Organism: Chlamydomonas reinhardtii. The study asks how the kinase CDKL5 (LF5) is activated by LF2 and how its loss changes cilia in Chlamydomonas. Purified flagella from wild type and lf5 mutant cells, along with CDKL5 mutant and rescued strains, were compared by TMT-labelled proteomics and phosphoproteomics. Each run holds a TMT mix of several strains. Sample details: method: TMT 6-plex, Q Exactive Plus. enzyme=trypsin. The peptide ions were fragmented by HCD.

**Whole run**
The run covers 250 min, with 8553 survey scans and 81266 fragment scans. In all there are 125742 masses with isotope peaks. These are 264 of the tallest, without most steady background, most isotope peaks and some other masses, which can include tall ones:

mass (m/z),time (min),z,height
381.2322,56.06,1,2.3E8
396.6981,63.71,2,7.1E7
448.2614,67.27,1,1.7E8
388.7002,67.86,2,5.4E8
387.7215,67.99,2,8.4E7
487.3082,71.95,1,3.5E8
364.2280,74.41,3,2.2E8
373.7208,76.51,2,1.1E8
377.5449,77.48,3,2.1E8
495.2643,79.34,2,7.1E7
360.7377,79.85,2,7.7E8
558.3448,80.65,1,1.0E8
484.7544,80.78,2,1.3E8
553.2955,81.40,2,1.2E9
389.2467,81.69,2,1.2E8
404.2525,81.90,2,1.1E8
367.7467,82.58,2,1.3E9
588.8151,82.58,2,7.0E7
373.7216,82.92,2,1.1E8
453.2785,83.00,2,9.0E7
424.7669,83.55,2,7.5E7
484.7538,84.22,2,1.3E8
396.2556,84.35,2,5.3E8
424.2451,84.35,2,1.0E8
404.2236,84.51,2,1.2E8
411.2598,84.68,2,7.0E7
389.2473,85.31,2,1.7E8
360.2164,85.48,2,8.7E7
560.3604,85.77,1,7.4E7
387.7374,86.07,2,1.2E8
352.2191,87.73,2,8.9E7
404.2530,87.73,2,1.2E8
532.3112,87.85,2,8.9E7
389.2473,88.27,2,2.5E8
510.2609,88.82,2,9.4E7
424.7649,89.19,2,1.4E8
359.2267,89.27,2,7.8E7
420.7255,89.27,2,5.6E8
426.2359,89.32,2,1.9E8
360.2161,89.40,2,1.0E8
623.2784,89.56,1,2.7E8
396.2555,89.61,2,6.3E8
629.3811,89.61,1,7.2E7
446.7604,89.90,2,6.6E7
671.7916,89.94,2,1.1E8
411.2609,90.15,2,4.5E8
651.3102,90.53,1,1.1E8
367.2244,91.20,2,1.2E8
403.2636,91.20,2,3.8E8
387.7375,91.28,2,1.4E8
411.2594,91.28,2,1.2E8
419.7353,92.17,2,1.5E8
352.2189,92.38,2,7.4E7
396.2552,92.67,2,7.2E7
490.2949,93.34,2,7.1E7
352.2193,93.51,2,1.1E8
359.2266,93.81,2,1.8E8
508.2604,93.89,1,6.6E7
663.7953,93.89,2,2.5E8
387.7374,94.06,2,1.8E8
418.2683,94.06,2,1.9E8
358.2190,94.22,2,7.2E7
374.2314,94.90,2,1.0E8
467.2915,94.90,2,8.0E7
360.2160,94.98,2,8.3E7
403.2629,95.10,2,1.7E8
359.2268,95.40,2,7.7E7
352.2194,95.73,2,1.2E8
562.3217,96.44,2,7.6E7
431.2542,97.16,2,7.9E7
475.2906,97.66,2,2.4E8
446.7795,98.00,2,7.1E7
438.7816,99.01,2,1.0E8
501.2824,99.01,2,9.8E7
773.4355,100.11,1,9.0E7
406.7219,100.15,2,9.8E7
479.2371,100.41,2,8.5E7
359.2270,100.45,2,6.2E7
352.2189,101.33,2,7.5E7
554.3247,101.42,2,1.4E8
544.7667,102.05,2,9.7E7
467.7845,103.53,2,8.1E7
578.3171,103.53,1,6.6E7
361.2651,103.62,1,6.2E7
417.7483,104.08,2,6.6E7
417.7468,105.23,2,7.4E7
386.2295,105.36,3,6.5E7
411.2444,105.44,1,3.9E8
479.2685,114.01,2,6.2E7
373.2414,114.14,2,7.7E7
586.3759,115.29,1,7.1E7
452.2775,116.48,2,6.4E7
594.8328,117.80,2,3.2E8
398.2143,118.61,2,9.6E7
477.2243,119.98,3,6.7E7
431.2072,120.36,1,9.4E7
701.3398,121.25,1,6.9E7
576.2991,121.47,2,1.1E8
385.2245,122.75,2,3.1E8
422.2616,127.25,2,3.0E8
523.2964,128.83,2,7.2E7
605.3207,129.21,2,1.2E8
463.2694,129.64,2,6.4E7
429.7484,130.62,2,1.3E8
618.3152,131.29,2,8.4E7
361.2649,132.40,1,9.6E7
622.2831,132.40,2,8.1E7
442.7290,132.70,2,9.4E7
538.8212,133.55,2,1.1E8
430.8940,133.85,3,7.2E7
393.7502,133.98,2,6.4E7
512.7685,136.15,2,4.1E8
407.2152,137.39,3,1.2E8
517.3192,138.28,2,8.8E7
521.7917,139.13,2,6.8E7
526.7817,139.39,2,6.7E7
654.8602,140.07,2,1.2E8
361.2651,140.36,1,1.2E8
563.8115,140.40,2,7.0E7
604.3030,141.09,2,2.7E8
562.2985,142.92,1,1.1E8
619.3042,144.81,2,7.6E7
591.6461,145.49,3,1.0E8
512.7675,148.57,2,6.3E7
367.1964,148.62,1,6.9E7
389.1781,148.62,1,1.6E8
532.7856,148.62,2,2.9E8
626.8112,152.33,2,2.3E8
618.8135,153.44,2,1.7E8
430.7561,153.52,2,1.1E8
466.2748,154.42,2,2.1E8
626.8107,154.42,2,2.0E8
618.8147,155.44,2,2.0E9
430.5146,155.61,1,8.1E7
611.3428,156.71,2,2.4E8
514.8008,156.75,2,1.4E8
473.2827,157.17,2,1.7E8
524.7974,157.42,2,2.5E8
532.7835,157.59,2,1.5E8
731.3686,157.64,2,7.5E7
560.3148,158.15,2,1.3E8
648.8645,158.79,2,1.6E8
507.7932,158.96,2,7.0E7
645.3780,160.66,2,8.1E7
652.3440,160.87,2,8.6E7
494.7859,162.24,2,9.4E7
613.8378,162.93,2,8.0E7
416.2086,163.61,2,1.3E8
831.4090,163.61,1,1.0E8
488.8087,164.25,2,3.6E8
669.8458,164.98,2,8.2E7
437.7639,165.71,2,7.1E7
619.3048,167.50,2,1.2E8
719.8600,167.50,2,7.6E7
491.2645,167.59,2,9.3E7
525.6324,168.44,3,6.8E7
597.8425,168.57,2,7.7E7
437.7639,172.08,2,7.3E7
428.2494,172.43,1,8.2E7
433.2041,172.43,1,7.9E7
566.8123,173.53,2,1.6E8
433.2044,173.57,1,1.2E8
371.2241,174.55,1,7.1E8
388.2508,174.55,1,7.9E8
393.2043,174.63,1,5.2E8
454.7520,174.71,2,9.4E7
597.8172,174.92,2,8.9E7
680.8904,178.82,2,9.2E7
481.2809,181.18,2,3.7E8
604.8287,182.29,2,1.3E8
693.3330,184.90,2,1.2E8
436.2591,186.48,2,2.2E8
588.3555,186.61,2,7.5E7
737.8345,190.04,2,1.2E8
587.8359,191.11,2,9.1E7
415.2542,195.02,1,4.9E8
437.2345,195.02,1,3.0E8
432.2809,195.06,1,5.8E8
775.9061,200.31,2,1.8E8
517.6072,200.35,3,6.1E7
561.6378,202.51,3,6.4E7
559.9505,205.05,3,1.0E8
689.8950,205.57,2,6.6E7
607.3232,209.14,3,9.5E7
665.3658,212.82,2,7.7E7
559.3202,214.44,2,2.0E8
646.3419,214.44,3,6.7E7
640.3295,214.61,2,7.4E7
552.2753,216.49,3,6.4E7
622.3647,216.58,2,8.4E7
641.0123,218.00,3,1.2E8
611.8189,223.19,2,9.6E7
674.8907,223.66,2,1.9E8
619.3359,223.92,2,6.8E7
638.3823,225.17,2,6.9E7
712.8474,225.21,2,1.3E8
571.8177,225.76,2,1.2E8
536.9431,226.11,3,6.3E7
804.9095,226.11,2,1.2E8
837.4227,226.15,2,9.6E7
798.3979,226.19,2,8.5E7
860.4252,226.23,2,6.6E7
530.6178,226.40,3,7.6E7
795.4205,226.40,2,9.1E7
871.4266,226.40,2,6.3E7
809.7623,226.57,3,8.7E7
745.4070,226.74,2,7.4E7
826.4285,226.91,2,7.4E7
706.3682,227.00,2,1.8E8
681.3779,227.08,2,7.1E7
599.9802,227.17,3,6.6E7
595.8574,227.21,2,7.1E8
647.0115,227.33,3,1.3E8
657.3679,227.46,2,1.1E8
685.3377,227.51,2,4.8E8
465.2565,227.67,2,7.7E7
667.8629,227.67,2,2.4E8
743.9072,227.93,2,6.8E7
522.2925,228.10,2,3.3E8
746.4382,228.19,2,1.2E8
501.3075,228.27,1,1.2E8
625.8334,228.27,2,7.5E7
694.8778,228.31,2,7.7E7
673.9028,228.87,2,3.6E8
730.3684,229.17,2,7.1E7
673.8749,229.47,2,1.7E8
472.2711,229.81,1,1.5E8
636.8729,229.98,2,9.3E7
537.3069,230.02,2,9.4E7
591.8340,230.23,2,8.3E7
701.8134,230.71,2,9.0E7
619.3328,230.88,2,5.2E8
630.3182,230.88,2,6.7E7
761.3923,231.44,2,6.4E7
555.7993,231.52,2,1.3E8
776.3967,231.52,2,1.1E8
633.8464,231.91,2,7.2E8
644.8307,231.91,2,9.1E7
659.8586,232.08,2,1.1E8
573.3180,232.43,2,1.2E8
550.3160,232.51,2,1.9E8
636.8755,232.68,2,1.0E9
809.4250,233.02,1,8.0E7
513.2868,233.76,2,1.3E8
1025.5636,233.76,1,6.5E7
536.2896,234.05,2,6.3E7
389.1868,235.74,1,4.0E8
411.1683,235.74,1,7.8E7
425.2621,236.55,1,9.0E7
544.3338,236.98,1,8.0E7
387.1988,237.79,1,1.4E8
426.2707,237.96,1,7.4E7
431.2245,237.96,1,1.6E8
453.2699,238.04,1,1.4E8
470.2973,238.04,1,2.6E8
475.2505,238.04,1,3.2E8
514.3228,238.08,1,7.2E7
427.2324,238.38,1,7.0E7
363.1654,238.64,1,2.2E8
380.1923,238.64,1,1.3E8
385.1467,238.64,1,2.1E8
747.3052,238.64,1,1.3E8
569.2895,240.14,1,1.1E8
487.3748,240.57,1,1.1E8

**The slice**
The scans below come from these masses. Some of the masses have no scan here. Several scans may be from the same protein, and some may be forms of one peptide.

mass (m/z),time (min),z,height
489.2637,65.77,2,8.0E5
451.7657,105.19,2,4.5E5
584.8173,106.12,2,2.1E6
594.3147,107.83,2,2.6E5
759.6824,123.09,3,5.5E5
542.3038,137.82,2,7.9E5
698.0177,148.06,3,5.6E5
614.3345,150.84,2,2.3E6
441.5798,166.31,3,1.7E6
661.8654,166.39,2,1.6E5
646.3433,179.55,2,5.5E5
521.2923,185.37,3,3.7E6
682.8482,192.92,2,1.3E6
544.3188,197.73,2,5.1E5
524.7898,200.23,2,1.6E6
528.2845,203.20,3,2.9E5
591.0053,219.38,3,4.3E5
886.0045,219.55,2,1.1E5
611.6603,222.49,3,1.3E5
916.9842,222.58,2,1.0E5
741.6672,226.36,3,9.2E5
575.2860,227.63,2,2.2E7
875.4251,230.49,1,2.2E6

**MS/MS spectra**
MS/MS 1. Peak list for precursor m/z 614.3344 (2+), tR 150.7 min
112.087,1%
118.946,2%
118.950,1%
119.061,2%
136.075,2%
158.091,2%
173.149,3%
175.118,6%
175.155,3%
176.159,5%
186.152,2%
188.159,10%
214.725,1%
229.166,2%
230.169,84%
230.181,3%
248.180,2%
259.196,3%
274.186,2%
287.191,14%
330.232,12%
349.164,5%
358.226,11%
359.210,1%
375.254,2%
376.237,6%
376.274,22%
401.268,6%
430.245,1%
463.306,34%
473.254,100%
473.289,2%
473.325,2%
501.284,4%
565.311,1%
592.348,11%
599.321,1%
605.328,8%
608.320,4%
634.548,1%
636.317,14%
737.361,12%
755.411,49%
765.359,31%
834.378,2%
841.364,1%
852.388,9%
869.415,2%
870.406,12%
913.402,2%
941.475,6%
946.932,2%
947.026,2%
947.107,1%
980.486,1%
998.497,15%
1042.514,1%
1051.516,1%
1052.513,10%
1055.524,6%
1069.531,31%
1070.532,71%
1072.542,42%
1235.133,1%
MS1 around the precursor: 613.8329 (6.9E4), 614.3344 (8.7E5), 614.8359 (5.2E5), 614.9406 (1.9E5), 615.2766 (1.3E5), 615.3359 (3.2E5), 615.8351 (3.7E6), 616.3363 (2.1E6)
Fragment assignments: imm. Y 136.075 | intact tag 230.169 | a1 259.196 | b1 287.191 | a2 330.232 | b2 358.226 | y1 376.274 | y2 463.306 | b3 473.254 | y3 592.348 | precursor-H2O++ 605.328 | a4 608.320 | b4 636.317 | a5 737.361 | y4 755.411 | b5 765.359 | b6-H2O 834.378 | b6 852.388 | y6 941.475
Plausible peptides:
- [TMT6plex]-GADYESK[TMT6plex]	confident, 99%
From: Uncharacterized protein (CHLRE_05g244500v5, A0A2K3DS90)

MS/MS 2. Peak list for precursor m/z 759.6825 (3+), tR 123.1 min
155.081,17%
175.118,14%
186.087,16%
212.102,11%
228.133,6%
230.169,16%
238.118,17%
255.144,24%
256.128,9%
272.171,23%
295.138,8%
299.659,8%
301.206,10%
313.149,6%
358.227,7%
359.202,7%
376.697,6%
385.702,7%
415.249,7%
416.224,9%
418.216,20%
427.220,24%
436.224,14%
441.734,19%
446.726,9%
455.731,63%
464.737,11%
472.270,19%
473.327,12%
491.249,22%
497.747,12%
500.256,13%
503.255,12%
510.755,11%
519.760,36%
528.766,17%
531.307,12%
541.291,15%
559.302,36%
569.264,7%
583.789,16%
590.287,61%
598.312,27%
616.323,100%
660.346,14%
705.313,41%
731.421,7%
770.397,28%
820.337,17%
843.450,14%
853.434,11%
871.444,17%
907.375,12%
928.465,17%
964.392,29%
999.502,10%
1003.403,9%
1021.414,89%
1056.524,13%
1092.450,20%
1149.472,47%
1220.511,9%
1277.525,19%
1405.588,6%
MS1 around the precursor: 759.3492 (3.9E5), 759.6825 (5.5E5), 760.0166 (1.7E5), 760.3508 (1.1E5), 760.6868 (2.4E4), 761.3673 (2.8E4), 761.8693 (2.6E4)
Fragment assignments: internal-GP 155.081 | y1 175.118 | internal-GAG 186.087 | internal-GPG 212.102 | intact tag 230.169 | internal-PGT-H2O 238.118 | y2-NH3 255.144 | internal-PGT 256.128 | y2 272.171 | b1 301.206 | internal-GPGT 313.149 | b2 358.227 | y3 359.202 | b3 415.249 | y4 416.224 | b4 472.270 | y5 503.255 | a5 531.307 | b5-H2O 541.291 | b5 559.302 | y6 590.287 | b6-H2O 598.312 | b6 616.323 | y7 705.313 | b8 770.397 | y8 820.337 | a9 843.450 | b9-H2O 853.434 | b9 871.444 | y9 907.375 | b10 928.465 | y10 964.392 | b11 999.502 | y11-H2O 1003.403 | y11 1021.414 | b12 1056.524 | y12 1092.450 | y13 1149.472 | y14 1220.511 | y15 1277.525 | y17 1405.588
Plausible peptides:
- [TMT6plex]-AGGGSGPGTGAGAGAGGSDDSSGSPR picked at isotope +1	confident, 99%
From: Uncharacterized protein (CHLRE_05g244500v5, A0A2K3DS90)

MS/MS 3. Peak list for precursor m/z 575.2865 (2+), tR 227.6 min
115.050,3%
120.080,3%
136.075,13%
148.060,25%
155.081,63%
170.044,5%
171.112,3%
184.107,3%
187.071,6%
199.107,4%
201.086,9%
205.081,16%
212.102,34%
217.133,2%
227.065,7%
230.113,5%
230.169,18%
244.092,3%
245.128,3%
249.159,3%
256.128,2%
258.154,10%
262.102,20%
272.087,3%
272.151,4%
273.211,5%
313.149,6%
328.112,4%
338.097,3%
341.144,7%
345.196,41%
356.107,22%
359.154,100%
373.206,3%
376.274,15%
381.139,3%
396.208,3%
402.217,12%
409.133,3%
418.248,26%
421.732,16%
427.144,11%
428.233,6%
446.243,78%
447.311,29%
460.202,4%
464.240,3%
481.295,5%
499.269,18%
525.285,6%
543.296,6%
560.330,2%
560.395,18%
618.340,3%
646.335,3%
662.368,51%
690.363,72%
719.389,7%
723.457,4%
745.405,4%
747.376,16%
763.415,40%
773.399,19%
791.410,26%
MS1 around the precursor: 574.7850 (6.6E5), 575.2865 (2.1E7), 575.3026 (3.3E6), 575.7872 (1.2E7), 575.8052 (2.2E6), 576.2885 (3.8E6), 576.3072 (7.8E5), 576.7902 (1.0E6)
Fragment assignments: internal-GG 115.050 | imm. F 120.080 | y1 148.060 | internal-PG 155.081 | internal-TP-CO 171.112 | y2-H2O 187.071 | internal-TP 199.107 | y2 205.081 | internal-PGG 212.102 | internal-PF-CO 217.133 | intact tag 230.169 | y3-H2O 244.092 | internal-PF 245.128 | internal-TPG 256.128 | y3 262.102 | internal-TPGG 313.149 | y4-H2O 341.144 | b1 345.196 | y4 359.154 | a2 418.248 | b2-H2O 428.233 | b2 446.243 | y5 460.202 | b3-H2O 525.285 | b3 543.296 | a4 662.368 | b4 690.363 | a5 763.415 | b5-H2O 773.399 | b5 791.410
Plausible peptides:
- [TMT6plex]-DTPFTPGGE	confident, 99%
From: Dynein 11 kDa light chain, flagellar outer arm (Q39579)

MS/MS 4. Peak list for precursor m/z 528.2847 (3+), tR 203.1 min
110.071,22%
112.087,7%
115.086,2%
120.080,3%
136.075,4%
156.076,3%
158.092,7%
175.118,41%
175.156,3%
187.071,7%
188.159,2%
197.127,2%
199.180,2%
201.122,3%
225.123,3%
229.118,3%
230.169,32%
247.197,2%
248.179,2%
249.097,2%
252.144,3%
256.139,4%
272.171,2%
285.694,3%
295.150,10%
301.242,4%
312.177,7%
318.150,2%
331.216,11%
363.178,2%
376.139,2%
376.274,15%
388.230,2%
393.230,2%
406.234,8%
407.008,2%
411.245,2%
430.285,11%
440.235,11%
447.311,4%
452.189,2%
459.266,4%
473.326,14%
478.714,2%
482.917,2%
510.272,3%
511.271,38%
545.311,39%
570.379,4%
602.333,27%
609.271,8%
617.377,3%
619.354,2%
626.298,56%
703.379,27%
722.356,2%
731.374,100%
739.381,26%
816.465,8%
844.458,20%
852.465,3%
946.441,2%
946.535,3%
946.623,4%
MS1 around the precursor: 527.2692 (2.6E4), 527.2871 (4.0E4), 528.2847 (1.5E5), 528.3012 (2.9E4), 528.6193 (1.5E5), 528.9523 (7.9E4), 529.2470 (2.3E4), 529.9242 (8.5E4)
Fragment assignments: imm. H 110.071 | imm. R-NH3 112.087 | y1-NH3 158.092 | y1 175.118 | internal-GE 187.071 | internal-LD-CO 201.122 | internal-LD 229.118 | intact tag 230.169 | y4++ 256.139 | y2-NH3 295.150 | y2 312.177 | b1 331.216 | b2 430.285 | y3 440.235 | internal-DAQH 452.189 | y4 511.271 | b3 545.311 | b4 602.333 | y5-NH3 609.271 | y5 626.298 | a5 703.379 | y6-NH3 722.356 | b5 731.374 | y6 739.381 | a6 816.465 | b6 844.458 | y7 852.465
Plausible peptides:
- [TMT6plex]-TVDGELLDAQHR	confident, 99%
From: Cyclic nucleotide-binding domain-containing protein (CHLRE_02g098750v5, A0A2K3E228)

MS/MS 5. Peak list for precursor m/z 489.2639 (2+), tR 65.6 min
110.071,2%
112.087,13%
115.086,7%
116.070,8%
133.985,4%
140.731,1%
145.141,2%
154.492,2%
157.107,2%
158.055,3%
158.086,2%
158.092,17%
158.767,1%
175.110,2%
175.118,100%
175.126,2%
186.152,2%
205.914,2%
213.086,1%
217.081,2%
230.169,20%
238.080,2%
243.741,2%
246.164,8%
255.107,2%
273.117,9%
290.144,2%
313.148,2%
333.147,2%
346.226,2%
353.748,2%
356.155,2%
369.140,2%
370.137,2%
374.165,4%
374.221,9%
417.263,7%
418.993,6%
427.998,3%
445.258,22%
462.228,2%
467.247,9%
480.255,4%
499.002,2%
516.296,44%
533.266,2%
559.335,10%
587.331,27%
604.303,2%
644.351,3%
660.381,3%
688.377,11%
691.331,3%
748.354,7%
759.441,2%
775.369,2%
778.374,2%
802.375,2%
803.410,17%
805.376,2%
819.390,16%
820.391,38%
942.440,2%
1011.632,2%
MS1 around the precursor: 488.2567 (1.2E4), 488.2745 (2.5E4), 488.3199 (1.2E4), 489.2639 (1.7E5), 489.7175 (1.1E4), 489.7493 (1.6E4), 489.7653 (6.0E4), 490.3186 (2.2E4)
Fragment assignments: imm. R-NH3 112.087 | y1-H2O 157.107 | y1-NH3 158.092 | y1 175.118 | internal-TD 217.081 | intact tag 230.169 | y2-NH3 273.117 | y2 290.144 | a2 346.226 | y3-NH3 374.165 | b2 374.221 | a3 417.263 | b3 445.258 | y4 462.228 | precursor-H2O++ 480.255 | b4 516.296 | y5 533.266 | a5 559.335 | b5 587.331 | y6 604.303 | a6 660.381 | b6 688.377 | y7 691.331 | b7 803.410
Plausible peptides:
- [TMT6plex]-GSAAATDR	probable, 95%
From: EF-hand domain-containing protein (CHLRE_17g735750v5, A0A2K3CRD3)

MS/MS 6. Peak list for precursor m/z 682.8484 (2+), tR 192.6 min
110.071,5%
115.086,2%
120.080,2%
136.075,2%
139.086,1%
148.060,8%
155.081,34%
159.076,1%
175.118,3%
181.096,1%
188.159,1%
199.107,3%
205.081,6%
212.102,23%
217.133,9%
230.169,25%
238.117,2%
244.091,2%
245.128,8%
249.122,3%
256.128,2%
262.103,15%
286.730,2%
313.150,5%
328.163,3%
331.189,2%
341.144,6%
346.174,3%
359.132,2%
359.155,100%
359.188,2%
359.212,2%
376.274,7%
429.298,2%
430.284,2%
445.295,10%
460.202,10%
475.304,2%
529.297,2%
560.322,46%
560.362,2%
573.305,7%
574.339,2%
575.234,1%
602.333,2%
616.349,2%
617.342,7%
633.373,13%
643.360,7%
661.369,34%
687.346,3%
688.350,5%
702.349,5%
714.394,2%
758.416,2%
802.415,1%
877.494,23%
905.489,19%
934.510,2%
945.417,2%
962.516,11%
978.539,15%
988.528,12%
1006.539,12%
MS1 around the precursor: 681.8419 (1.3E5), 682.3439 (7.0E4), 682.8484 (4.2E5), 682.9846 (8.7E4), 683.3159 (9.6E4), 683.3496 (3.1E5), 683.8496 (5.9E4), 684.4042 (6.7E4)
Against scan 3, this peptide measures about 215.12 Da heavier. The peaks in common include scan 3's y1, y2, y3, y4 and y5. Moved by the same mass: scan 3's b1 to 560.322 (b3 here), b2 to 661.369 (b4 here), b3 to 758.416 (b5 here), b4 to 905.489 (b6 here), b5 to 1006.539 (b7 here).
Fragment assignments: imm. F 120.080 | y1 148.060 | internal-PG 155.081 | internal-TP-H2O 181.096 | internal-TP 199.107 | y2 205.081 | internal-PGG 212.102 | internal-PF-CO 217.133 | intact tag 230.169 | internal-TPG-H2O 238.117 | y3-H2O 244.091 | internal-PF 245.128 | internal-FT 249.122 | internal-TPG 256.128 | y3 262.103 | internal-TPGG 313.150 | internal-TPF-H2O 328.163 | y4-H2O 341.144 | internal-TPF 346.174 | y4 359.155 | b2 445.295 | y5 460.202 | b3 560.322 | internal-K[TMT6plex]DT 574.339 | a4 633.373 | b4-H2O 643.360 | b4 661.369 | b5 758.416 | a6 877.494 | b6 905.489 | a7 978.539 | b7-H2O 988.528 | b7 1006.539
Plausible peptides:
- SK[TMT6plex]DTPFTPGGE	confident, 99%
From: Dynein 11 kDa light chain, flagellar outer arm (Q39579)

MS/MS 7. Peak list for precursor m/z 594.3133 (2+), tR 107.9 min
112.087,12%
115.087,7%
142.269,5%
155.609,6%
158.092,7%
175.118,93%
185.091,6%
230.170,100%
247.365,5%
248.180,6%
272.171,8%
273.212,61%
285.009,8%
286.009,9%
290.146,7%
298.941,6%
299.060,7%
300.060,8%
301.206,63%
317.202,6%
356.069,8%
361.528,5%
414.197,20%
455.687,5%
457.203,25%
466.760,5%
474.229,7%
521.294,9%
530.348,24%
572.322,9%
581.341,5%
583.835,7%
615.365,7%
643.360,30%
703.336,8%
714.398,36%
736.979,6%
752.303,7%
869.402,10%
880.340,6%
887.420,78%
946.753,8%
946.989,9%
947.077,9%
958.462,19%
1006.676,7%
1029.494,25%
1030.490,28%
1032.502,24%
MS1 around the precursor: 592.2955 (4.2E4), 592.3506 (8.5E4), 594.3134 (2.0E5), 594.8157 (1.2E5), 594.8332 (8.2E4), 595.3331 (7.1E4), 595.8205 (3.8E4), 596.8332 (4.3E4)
Fragment assignments: imm. R-NH3 112.087 | y1-NH3 158.092 | y1 175.118 | internal-PS 185.091 | intact tag 230.170 | a1 273.212 | y2 290.146 | b1 301.206 | internal-PSSAA 414.197 | y4-NH3 457.203 | y4 474.229 | b4 572.322 | a5 615.365 | b5 643.360 | y7 703.336 | b6 714.398 | y9-H2O 869.402 | y9 887.420
Plausible peptides:
- [TMT6plex]-APSSAAPSDR	probable, 90%
From: Cyclic nucleotide-binding domain-containing protein (CHLRE_02g098750v5, A0A2K3E228)

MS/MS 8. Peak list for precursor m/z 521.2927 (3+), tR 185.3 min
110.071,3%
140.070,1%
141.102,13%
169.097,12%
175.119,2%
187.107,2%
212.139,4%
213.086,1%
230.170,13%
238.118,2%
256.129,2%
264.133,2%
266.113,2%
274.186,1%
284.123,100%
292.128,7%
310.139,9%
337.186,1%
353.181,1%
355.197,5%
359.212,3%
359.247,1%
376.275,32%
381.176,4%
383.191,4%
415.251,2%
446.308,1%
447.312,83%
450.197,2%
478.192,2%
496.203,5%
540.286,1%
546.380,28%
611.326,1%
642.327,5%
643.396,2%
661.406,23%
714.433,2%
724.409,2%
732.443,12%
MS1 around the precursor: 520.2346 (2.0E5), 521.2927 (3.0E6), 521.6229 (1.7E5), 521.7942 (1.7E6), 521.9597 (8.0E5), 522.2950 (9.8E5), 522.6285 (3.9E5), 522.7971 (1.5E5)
Fragment assignments: imm. H 110.071 | y1 175.119 | intact tag 230.170 | y2 274.186 | b1 359.212 | y4 540.286 | y5 611.326 | b4 642.327 | y6 724.409
Plausible peptides:
- [TMT6plex]-EPEGPVLAHEVR	probable, 90%
From: Uncharacterized protein (CHLRE_03g166050v5, A8IFC8)

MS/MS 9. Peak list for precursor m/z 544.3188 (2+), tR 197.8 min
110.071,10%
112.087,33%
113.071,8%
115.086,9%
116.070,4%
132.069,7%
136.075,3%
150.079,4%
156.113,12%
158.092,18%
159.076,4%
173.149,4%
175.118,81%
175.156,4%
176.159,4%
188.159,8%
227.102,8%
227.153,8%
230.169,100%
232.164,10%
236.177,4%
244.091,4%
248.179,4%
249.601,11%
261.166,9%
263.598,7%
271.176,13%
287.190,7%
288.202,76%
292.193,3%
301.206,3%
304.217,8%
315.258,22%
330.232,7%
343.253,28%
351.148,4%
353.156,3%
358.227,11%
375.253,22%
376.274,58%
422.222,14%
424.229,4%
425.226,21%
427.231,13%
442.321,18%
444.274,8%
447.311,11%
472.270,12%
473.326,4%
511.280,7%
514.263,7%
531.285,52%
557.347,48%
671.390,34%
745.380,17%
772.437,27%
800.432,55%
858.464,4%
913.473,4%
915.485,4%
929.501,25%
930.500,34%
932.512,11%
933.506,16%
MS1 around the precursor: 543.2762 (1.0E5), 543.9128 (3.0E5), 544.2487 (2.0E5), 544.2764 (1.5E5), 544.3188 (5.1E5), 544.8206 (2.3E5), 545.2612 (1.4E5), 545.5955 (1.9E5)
Fragment assignments: imm. R-NH3 112.087 | y1-NH3 158.092 | y1 175.118 | intact tag 230.169 | internal-NE 244.091 | y2-NH3 271.176 | y2 288.202 | a1 315.258 | b1 343.253 | b2 442.321 | y4-NH3 514.263 | y4 531.285 | b3 557.347 | b4 671.390 | y6 745.380 | a5 772.437 | b5 800.432
Plausible peptides:
- [TMT6plex]-IVDNELR	probable, 95%
From: oligopeptidase A (CHLRE_13g572900v5, A0A2K3CZT0)

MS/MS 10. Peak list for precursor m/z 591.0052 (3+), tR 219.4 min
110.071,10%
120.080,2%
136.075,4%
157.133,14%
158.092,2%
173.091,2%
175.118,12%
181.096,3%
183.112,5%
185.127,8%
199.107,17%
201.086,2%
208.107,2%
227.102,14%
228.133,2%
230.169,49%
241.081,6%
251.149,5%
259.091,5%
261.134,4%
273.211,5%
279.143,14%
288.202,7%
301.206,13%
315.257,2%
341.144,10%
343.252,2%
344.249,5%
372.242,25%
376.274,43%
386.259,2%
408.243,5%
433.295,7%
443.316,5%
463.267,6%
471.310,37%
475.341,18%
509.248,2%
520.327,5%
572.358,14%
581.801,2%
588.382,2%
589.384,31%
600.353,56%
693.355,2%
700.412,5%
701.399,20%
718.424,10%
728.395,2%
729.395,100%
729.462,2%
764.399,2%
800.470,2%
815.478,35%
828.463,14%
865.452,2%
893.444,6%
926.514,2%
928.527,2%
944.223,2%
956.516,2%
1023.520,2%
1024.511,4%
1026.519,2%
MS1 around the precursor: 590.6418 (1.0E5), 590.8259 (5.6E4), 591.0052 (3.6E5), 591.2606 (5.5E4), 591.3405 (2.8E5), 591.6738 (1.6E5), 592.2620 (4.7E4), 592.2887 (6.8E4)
Fragment assignments: internal-PE-CO 199.107 | internal-PE 227.102 | internal-VQ 228.133 | intact tag 230.169 | internal-EE-H2O 241.081 | internal-EE 259.091 | a1 273.211 | b1 301.206 | internal-PEN 341.144 | a2 344.249 | b2 372.242 | y1 376.274 | y5++ 408.243 | a3 443.316 | y6-H2O++ 463.267 | b3 471.310 | y2 475.341 | y3-NH3 572.358 | y3 589.384 | b4 600.353 | y4-H2O 700.412 | y4-NH3 701.399 | y4 718.424 | b5 729.395 | a6 800.470 | y5 815.478 | b6 828.463 | y6-NH3 926.514 | a7 928.527 | b7 956.516
Plausible peptides:
- [TMT6plex]-AAVEEVQPENVK[TMT6plex]	confident, 99%
From: oligopeptidase A (CHLRE_13g572900v5, A0A2K3CZT0)

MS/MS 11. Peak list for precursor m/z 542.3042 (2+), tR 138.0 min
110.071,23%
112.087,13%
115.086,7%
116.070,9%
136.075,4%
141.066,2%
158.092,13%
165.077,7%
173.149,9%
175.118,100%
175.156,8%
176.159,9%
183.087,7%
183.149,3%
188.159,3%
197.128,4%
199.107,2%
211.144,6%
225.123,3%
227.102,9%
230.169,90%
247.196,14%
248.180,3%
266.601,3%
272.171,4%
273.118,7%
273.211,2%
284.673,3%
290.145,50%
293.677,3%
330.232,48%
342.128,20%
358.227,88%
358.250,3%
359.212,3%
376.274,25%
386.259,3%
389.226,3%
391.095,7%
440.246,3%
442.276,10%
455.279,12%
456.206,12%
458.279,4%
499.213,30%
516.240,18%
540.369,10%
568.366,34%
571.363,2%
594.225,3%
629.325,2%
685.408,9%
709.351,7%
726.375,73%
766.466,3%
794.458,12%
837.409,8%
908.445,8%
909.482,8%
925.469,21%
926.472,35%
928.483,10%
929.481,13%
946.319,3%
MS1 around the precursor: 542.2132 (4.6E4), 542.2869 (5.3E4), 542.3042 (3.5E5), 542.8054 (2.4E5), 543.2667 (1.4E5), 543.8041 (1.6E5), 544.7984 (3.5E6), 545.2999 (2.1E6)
Fragment assignments: imm. R-NH3 112.087 | y1-NH3 158.092 | y1 175.118 | internal-PL-CO 183.149 | internal-PE-CO 199.107 | internal-PL 211.144 | internal-PE 227.102 | intact tag 230.169 | y2-NH3 273.118 | y2 290.145 | a1 330.232 | internal-PED 342.128 | b1 358.227 | b2 455.279 | y4-NH3 499.213 | y4 516.240 | a3 540.369 | b3 568.366 | y5 629.325 | y6-NH3 709.351 | y6 726.375 | a5 766.466 | b5 794.458 | b6 909.482
Plausible peptides:
- [TMT6plex]-QPLPEDR	probable, 95%
From: oligopeptidase A (CHLRE_13g572900v5, A0A2K3CZT0)

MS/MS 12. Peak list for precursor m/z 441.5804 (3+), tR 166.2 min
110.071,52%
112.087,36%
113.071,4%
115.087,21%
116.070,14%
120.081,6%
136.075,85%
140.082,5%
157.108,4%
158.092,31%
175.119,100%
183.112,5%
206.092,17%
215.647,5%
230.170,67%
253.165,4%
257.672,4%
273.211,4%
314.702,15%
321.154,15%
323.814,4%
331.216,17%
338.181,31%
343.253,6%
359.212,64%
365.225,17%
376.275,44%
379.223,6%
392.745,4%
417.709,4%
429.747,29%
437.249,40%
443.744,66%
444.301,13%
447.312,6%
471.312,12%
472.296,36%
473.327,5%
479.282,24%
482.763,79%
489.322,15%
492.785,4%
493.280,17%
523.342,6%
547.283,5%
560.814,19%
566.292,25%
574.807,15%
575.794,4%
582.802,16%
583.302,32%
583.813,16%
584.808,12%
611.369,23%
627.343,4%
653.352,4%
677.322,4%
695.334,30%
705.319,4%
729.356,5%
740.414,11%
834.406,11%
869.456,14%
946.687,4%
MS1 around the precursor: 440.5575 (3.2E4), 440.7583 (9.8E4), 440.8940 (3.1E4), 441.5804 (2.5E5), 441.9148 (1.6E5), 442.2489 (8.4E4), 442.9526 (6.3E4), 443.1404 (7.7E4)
Fragment assignments: imm. R-NH3 112.087 | imm. Y 136.075 | y1-H2O 157.108 | y1-NH3 158.092 | y1 175.119 | intact tag 230.170 | b3++ 314.702 | y2-NH3 321.154 | a1 331.216 | y2 338.181 | b1 359.212 | b4++ 379.223 | y6-NH3++ 417.709 | y3 437.249 | b5++ 443.744 | a2 444.301 | b2 472.296 | y7++ 482.763 | b6++ 493.280 | y4 566.292 | b7++ 574.807 | b3-NH3 611.369 | y5-H2O 677.322 | y5 695.334 | b4-NH3 740.414 | y6-NH3 834.406 | b5-NH3 869.456
Plausible peptides:
- [TMT6plex]-ELREEVYR	confident, 99%
From: oligopeptidase A (CHLRE_13g572900v5, A0A2K3CZT0)

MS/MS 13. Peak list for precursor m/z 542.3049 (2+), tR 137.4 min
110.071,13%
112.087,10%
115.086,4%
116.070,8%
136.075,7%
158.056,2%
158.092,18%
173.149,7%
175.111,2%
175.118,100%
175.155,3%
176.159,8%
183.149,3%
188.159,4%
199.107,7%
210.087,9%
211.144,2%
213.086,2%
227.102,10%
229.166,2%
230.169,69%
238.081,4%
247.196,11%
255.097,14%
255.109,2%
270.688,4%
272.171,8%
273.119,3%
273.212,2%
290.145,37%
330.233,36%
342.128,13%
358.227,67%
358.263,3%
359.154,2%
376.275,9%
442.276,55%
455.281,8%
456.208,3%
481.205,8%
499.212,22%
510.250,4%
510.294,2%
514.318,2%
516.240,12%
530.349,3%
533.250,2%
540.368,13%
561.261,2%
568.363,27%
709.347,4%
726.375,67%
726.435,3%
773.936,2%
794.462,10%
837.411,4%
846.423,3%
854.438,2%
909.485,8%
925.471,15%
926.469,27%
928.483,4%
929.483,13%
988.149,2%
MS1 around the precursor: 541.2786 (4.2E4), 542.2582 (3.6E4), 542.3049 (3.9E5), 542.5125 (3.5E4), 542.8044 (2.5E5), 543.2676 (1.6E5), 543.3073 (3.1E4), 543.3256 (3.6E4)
Same precursor as scan 11. Recurring here: scan 11's b2, b3, b5, b6, y1, y2, y4 and y6.
Fragment assignments: imm. R-NH3 112.087 | y1-NH3 158.092 | y1 175.118 | internal-PL-CO 183.149 | internal-PE-CO 199.107 | internal-PL 211.144 | internal-PE 227.102 | intact tag 230.169 | y2-NH3 273.119 | y2 290.145 | a1 330.233 | internal-PED 342.128 | b1 358.227 | b2 455.281 | y4-NH3 499.212 | y4 516.240 | a3 540.368 | b3 568.363 | y6-NH3 709.347 | y6 726.375 | b5 794.462 | b6 909.485
Plausible peptides:
- [TMT6plex]-QPLPEDR	probable, 90%
From: oligopeptidase A (CHLRE_13g572900v5, A0A2K3CZT0)

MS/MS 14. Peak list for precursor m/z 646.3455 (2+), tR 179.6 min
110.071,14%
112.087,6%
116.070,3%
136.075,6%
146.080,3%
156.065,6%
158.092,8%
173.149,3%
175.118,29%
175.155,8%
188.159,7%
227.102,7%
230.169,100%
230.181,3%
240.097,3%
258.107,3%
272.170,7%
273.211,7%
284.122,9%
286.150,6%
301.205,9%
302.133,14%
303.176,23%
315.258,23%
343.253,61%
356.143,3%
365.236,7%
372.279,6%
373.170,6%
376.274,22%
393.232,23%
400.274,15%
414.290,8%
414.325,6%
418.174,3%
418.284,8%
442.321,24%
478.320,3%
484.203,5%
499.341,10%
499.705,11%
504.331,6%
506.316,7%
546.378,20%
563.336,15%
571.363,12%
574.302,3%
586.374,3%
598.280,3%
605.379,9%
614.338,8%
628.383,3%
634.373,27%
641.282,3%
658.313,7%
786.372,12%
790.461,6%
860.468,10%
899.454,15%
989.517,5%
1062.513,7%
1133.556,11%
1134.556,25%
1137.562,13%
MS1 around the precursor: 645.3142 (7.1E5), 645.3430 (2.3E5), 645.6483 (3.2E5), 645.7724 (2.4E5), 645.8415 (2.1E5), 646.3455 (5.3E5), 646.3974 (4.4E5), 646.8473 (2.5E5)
Fragment assignments: imm. R-NH3 112.087 | imm. Y 136.075 | y1-NH3 158.092 | y1 175.118 | intact tag 230.169 | y2-NH3 286.150 | y2 303.176 | internal-PEE 356.143 | a1 365.236 | b1 393.232 | a2 478.320 | internal-PEEQ 484.203 | b2 506.316 | b3 563.336 | b4 634.373 | y5-NH3 641.282 | y5 658.313 | y7 786.372 | b6 860.468 | y8 899.454 | b7 989.517
Plausible peptides:
- [TMT6plex]-YIGAPEEQR	confident, 99%
From: Cyclic nucleotide-binding domain-containing protein (CHLRE_02g098750v5, A0A2K3E228)

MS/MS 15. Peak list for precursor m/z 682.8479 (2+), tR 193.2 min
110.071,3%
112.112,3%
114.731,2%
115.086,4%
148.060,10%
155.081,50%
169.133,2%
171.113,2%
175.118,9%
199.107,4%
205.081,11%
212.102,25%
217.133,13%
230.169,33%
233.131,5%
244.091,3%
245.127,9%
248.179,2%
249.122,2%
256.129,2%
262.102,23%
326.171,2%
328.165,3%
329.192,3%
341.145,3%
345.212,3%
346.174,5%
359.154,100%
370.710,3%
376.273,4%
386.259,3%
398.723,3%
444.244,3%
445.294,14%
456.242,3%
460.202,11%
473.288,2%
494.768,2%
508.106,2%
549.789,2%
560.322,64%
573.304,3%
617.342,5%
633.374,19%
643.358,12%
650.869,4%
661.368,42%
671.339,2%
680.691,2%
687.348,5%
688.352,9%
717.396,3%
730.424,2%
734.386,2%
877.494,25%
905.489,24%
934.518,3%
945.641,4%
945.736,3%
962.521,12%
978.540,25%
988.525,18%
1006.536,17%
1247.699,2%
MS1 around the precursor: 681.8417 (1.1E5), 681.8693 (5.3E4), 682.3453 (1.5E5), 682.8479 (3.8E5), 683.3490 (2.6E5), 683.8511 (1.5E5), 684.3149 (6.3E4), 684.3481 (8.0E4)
Same precursor as scan 6. Shared peaks include scan 6's b4, b6, b7, y1, y2, y3, y4 and y5.
Fragment assignments: y1 148.060 | internal-PG 155.081 | internal-TP-CO 171.113 | internal-TP 199.107 | y2 205.081 | internal-PGG 212.102 | internal-PF-CO 217.133 | intact tag 230.169 | y3-H2O 244.091 | internal-PF 245.127 | internal-FT 249.122 | internal-TPG 256.129 | y3 262.102 | internal-TPF-H2O 328.165 | y4-H2O 341.145 | internal-TPF 346.174 | y4 359.154 | b5-H2O++ 370.710 | b6-H2O++ 444.244 | b2 445.294 | y5 460.202 | internal-K[TMT6plex]D 473.288 | b7-H2O++ 494.768 | b3 560.322 | a4 633.374 | b4-H2O 643.358 | b4 661.368 | a6 877.494 | b6 905.489 | a7 978.540 | b7-H2O 988.525 | b7 1006.536
Plausible peptides:
- SK[TMT6plex]DTPFTPGGE	confident, 99%
From: Dynein 11 kDa light chain, flagellar outer arm (Q39579)

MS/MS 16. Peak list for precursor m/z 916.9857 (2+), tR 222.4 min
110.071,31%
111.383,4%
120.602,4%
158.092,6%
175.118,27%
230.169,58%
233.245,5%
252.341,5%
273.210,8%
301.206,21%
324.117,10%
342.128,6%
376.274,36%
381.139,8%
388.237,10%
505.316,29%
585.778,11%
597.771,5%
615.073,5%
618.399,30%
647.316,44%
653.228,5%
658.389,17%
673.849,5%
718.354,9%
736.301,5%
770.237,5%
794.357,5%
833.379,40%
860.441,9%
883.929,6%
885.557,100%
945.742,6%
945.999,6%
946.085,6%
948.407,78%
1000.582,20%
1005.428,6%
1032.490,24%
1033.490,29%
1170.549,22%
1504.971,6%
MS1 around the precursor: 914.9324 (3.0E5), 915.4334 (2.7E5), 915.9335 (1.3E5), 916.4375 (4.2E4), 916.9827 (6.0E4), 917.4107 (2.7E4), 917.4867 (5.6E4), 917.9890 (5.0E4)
Fragment assignments: intact tag 230.169 | a1 273.210 | b1 301.206 | y1 376.274 | b2 388.237 | y2 505.316 | y3 618.399 | b5 647.316 | b6 718.354 | b7 833.379 | y6 885.557 | b8 948.407 | y7 1000.582 | b9 1005.428
Plausible peptides:
- [TMT6plex]-ASSGDADN[Deamidated]GPLIEK[TMT6plex]	confident, 99%
From: oligopeptidase A (CHLRE_13g572900v5, A0A2K3CZT0)

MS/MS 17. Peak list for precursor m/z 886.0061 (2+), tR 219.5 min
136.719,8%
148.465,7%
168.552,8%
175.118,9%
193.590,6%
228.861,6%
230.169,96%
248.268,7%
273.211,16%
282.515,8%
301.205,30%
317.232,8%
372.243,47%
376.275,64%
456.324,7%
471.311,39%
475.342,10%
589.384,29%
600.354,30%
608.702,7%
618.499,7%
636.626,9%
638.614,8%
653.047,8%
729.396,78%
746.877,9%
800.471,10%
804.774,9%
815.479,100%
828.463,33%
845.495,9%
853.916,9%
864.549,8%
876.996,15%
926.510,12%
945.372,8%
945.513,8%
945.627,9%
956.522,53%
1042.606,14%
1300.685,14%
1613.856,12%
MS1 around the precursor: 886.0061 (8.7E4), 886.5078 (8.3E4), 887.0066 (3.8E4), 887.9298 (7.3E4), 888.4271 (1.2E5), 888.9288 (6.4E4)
The same neutral mass as scan 10, in a different charge state and at about the same time. The peaks in common include scan 10's b4, b5, b6, b7, y1, y2, y3 and y5.
Fragment assignments: intact tag 230.169 | a1 273.211 | b1 301.205 | b2 372.243 | y1 376.275 | b3 471.311 | y2 475.342 | y3 589.384 | b4 600.354 | b5 729.396 | a6 800.471 | y5 815.479 | b6 828.463 | precursor-H2O++ 876.996 | y6-NH3 926.510 | b7 956.522 | y7 1042.606 | y9 1300.685
Plausible peptides:
- [TMT6plex]-AAVEEVQPENVK[TMT6plex]	confident, 99%
From: oligopeptidase A (CHLRE_13g572900v5, A0A2K3CZT0)

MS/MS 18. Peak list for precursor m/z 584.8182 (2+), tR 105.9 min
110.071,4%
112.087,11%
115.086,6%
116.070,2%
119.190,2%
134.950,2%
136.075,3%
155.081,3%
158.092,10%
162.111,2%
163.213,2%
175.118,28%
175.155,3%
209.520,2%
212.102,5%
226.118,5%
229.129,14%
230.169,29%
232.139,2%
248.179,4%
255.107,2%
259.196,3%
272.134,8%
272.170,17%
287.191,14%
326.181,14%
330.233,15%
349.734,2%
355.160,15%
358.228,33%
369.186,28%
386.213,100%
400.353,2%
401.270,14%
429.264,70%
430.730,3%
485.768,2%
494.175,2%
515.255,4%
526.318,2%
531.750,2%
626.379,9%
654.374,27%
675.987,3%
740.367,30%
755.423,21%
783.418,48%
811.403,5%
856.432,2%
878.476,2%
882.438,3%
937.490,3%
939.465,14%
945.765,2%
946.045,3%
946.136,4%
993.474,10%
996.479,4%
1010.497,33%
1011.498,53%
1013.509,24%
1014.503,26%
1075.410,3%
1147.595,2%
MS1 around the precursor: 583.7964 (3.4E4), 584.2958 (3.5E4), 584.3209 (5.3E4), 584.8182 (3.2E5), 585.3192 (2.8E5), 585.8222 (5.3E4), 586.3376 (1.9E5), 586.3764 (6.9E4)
Fragment assignments: imm. R-NH3 112.087 | internal-PG 155.081 | y1-NH3 158.092 | y1 175.118 | internal-PGG 212.102 | internal-PQ 226.118 | intact tag 230.169 | y2 232.139 | a1 259.196 | y3-NH3 272.134 | b1 287.191 | a2 330.233 | internal-PQE 355.160 | b2 358.228 | y4-NH3 369.186 | y4 386.213 | a3 401.270 | b3 429.264 | y5 515.255 | b4 526.318 | a5 626.379 | b5 654.374 | y7 740.367 | a6 755.423 | b6 783.418 | y8 811.403 | y9 882.438 | b8 937.490
Plausible peptides:
- [TMT6plex]-GAAPQEPGGR	confident, 99%
From: Uncharacterized protein (CHLRE_12g545550v5, A0A2K3D6J3)

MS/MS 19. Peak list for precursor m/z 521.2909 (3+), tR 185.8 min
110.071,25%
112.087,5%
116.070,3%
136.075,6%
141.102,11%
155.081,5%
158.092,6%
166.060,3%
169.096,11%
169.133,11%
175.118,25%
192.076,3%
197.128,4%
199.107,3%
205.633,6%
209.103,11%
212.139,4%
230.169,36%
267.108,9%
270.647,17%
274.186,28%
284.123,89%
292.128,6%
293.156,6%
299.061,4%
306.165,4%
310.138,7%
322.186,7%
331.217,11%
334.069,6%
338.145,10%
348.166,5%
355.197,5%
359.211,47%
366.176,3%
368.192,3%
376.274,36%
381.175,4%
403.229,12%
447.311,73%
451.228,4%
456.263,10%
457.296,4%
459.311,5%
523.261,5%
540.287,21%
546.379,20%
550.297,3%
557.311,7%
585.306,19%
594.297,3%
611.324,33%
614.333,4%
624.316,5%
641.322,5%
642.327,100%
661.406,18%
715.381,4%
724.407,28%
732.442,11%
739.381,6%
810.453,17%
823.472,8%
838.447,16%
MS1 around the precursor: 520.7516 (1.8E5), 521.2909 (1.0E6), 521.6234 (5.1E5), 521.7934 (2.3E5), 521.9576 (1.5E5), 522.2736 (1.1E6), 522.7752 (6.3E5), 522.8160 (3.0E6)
Same precursor as scan 8. Shared peaks include scan 8's b1, b4, y1, y2, y4, y5 and y6.
Fragment assignments: imm. H 110.071 | imm. R-NH3 112.087 | internal-GP 155.081 | y1-NH3 158.092 | internal-PV-CO 169.133 | y1 175.118 | internal-PV 197.128 | internal-AH 209.103 | intact tag 230.169 | internal-HE 267.108 | y4++ 270.647 | y2 274.186 | internal-PEG 284.123 | y5++ 306.165 | internal-LAH 322.186 | a1 331.217 | internal-AHE 338.145 | internal-HEV-H2O 348.166 | b1 359.211 | internal-HEV 366.176 | internal-PEGP 381.175 | y3 403.229 | internal-LAHE 451.228 | b2 456.263 | y4-NH3 523.261 | y4 540.287 | a3 557.311 | b3 585.306 | y5-NH3 594.297 | y5 611.324 | a4 614.333 | b4-H2O 624.316 | b4 642.327 | y6 724.407 | b5 739.381 | a6 810.453 | y7 823.472 | b6 838.447
Plausible peptides:
- [TMT6plex]-EPEGPVLAHEVR	confident, 99%
From: Uncharacterized protein (CHLRE_03g166050v5, A8IFC8)

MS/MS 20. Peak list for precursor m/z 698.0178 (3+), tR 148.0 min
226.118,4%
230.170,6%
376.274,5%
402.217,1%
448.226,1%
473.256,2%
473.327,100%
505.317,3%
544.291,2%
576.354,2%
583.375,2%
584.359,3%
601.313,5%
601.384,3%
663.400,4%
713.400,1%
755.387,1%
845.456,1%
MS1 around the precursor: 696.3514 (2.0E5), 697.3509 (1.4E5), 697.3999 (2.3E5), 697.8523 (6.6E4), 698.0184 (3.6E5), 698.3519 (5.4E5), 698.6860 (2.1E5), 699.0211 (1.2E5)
Fragment assignments: -
Plausible peptides: no reliable match

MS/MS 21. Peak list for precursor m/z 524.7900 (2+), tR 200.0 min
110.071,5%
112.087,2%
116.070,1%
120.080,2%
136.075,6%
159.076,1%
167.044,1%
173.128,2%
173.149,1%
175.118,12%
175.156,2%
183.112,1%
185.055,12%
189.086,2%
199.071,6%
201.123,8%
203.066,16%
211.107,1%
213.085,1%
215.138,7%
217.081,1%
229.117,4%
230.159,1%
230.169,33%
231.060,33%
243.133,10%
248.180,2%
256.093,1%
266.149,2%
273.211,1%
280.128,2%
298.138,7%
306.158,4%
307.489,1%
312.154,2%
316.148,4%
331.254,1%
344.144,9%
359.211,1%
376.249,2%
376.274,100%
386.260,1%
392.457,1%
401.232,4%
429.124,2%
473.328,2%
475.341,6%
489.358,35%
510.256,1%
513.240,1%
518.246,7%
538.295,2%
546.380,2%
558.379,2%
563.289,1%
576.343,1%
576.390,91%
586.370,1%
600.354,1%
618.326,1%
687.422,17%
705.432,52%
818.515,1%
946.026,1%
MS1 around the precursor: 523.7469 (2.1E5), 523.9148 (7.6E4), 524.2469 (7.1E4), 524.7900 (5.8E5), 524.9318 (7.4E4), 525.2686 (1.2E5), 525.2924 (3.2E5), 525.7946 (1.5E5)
Fragment assignments: -
Plausible peptides: unassigned

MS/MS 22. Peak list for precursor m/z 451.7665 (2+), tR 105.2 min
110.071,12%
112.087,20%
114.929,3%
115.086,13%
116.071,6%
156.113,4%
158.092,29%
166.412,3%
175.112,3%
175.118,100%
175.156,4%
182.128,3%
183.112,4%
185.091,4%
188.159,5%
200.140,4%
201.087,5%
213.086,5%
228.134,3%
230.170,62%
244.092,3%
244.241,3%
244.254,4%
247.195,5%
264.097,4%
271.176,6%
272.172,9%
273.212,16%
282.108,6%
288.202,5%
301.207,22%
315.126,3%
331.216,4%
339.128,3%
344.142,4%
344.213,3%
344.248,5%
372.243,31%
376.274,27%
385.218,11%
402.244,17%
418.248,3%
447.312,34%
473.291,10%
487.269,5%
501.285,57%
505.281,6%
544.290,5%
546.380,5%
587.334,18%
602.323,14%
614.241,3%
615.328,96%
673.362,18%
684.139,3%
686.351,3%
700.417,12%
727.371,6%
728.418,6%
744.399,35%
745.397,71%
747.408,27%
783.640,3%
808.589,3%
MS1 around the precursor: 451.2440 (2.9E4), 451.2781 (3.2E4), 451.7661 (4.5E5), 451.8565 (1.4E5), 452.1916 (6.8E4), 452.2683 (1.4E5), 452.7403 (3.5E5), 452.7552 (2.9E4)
Fragment assignments: imm. R-NH3 112.087 | y1-NH3 158.092 | y1 175.118 | internal-EA 201.087 | internal-GGL 228.134 | intact tag 230.170 | y2-NH3 271.176 | a1 273.212 | y2 288.202 | b1 301.207 | internal-EAGG 315.126 | y4-NH3 385.218 | y4 402.244 | b3 501.285 | a5 587.334 | y6 602.323 | b5 615.328 | a6 700.417 | b6 728.418
Plausible peptides:
- [TMT6plex]-AEAGGLR	possible, 40%
- other	possible, 60%
From: Uncharacterized protein (CHLRE_11g477150v5, A0A2K3D8E2), if the peptide is right

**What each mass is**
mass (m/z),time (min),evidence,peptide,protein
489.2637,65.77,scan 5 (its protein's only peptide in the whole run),[TMT6plex]-GSAAATDR,EF-hand domain-containing protein (A0A2K3CRD3) (rests on one peptide)
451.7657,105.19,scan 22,[TMT6plex]-AEAGGLR (only a guess),"Uncharacterized protein (A0A2K3D8E2), if the peptide is right"
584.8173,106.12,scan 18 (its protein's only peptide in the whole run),[TMT6plex]-GAAPQEPGGR,Uncharacterized protein (A0A2K3D6J3) (rests on one peptide)
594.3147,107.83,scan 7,[TMT6plex]-APSSAAPSDR,Cyclic nucleotide-binding domain-containing protein (A0A2K3E228)
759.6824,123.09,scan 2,[TMT6plex]-AGGGSGPGTGAGAGAGGSDDSSGSPR picked at isotope +1,Uncharacterized protein (A0A2K3DS90)
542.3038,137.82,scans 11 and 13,[TMT6plex]-QPLPEDR,oligopeptidase A (A0A2K3CZT0)
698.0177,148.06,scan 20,unassigned,-
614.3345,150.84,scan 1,[TMT6plex]-GADYESK[TMT6plex],Uncharacterized protein (A0A2K3DS90)
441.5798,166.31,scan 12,[TMT6plex]-ELREEVYR,oligopeptidase A (A0A2K3CZT0)
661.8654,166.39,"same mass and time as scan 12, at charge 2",[TMT6plex]-ELREEVYR,oligopeptidase A (A0A2K3CZT0)
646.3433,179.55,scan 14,[TMT6plex]-YIGAPEEQR,Cyclic nucleotide-binding domain-containing protein (A0A2K3E228)
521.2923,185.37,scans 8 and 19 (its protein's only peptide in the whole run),[TMT6plex]-EPEGPVLAHEVR,Uncharacterized protein (A8IFC8) (rests on one peptide)
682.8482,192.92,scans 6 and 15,SK[TMT6plex]DTPFTPGGE,"Dynein 11 kDa light chain, flagellar outer arm (Q39579)"
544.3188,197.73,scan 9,[TMT6plex]-IVDNELR,oligopeptidase A (A0A2K3CZT0)
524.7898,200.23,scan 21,unassigned,-
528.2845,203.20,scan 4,[TMT6plex]-TVDGELLDAQHR,Cyclic nucleotide-binding domain-containing protein (A0A2K3E228)
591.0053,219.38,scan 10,[TMT6plex]-AAVEEVQPENVK[TMT6plex],oligopeptidase A (A0A2K3CZT0)
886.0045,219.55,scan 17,[TMT6plex]-AAVEEVQPENVK[TMT6plex],oligopeptidase A (A0A2K3CZT0)
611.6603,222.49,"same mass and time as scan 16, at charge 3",[TMT6plex]-ASSGDADN[Deamidated]GPLIEK[TMT6plex],oligopeptidase A (A0A2K3CZT0)
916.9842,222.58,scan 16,[TMT6plex]-ASSGDADN[Deamidated]GPLIEK[TMT6plex],oligopeptidase A (A0A2K3CZT0)
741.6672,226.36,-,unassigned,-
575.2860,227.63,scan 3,[TMT6plex]-DTPFTPGGE,"Dynein 11 kDa light chain, flagellar outer arm (Q39579)"
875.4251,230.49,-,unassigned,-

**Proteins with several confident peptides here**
- Scans 1 and 2: 2 peptides of Uncharacterized protein (CHLRE_05g244500v5, A0A2K3DS90). These scans cover residues 792-817 and 1629-1635 of its 1785 residues.
- Scans 3, 6 and 15: 2 peptides of Dynein 11 kDa light chain, flagellar outer arm (Q39579). These scans cover residues 110-120 of its 120 residues.
- Scans 4, 7 and 14: 3 peptides of Cyclic nucleotide-binding domain-containing protein (CHLRE_02g098750v5, A0A2K3E228). These scans cover residues 922-930, 2014-2023 and 2736-2747 of its 3006 residues.
- Scans 9, 10, 11, 12, 13, 16 and 17: 5 peptides of oligopeptidase A (CHLRE_13g572900v5, A0A2K3CZT0). These scans cover residues 169-180, 214-220, 322-329, 335-348 and 678-684 of its 778 residues.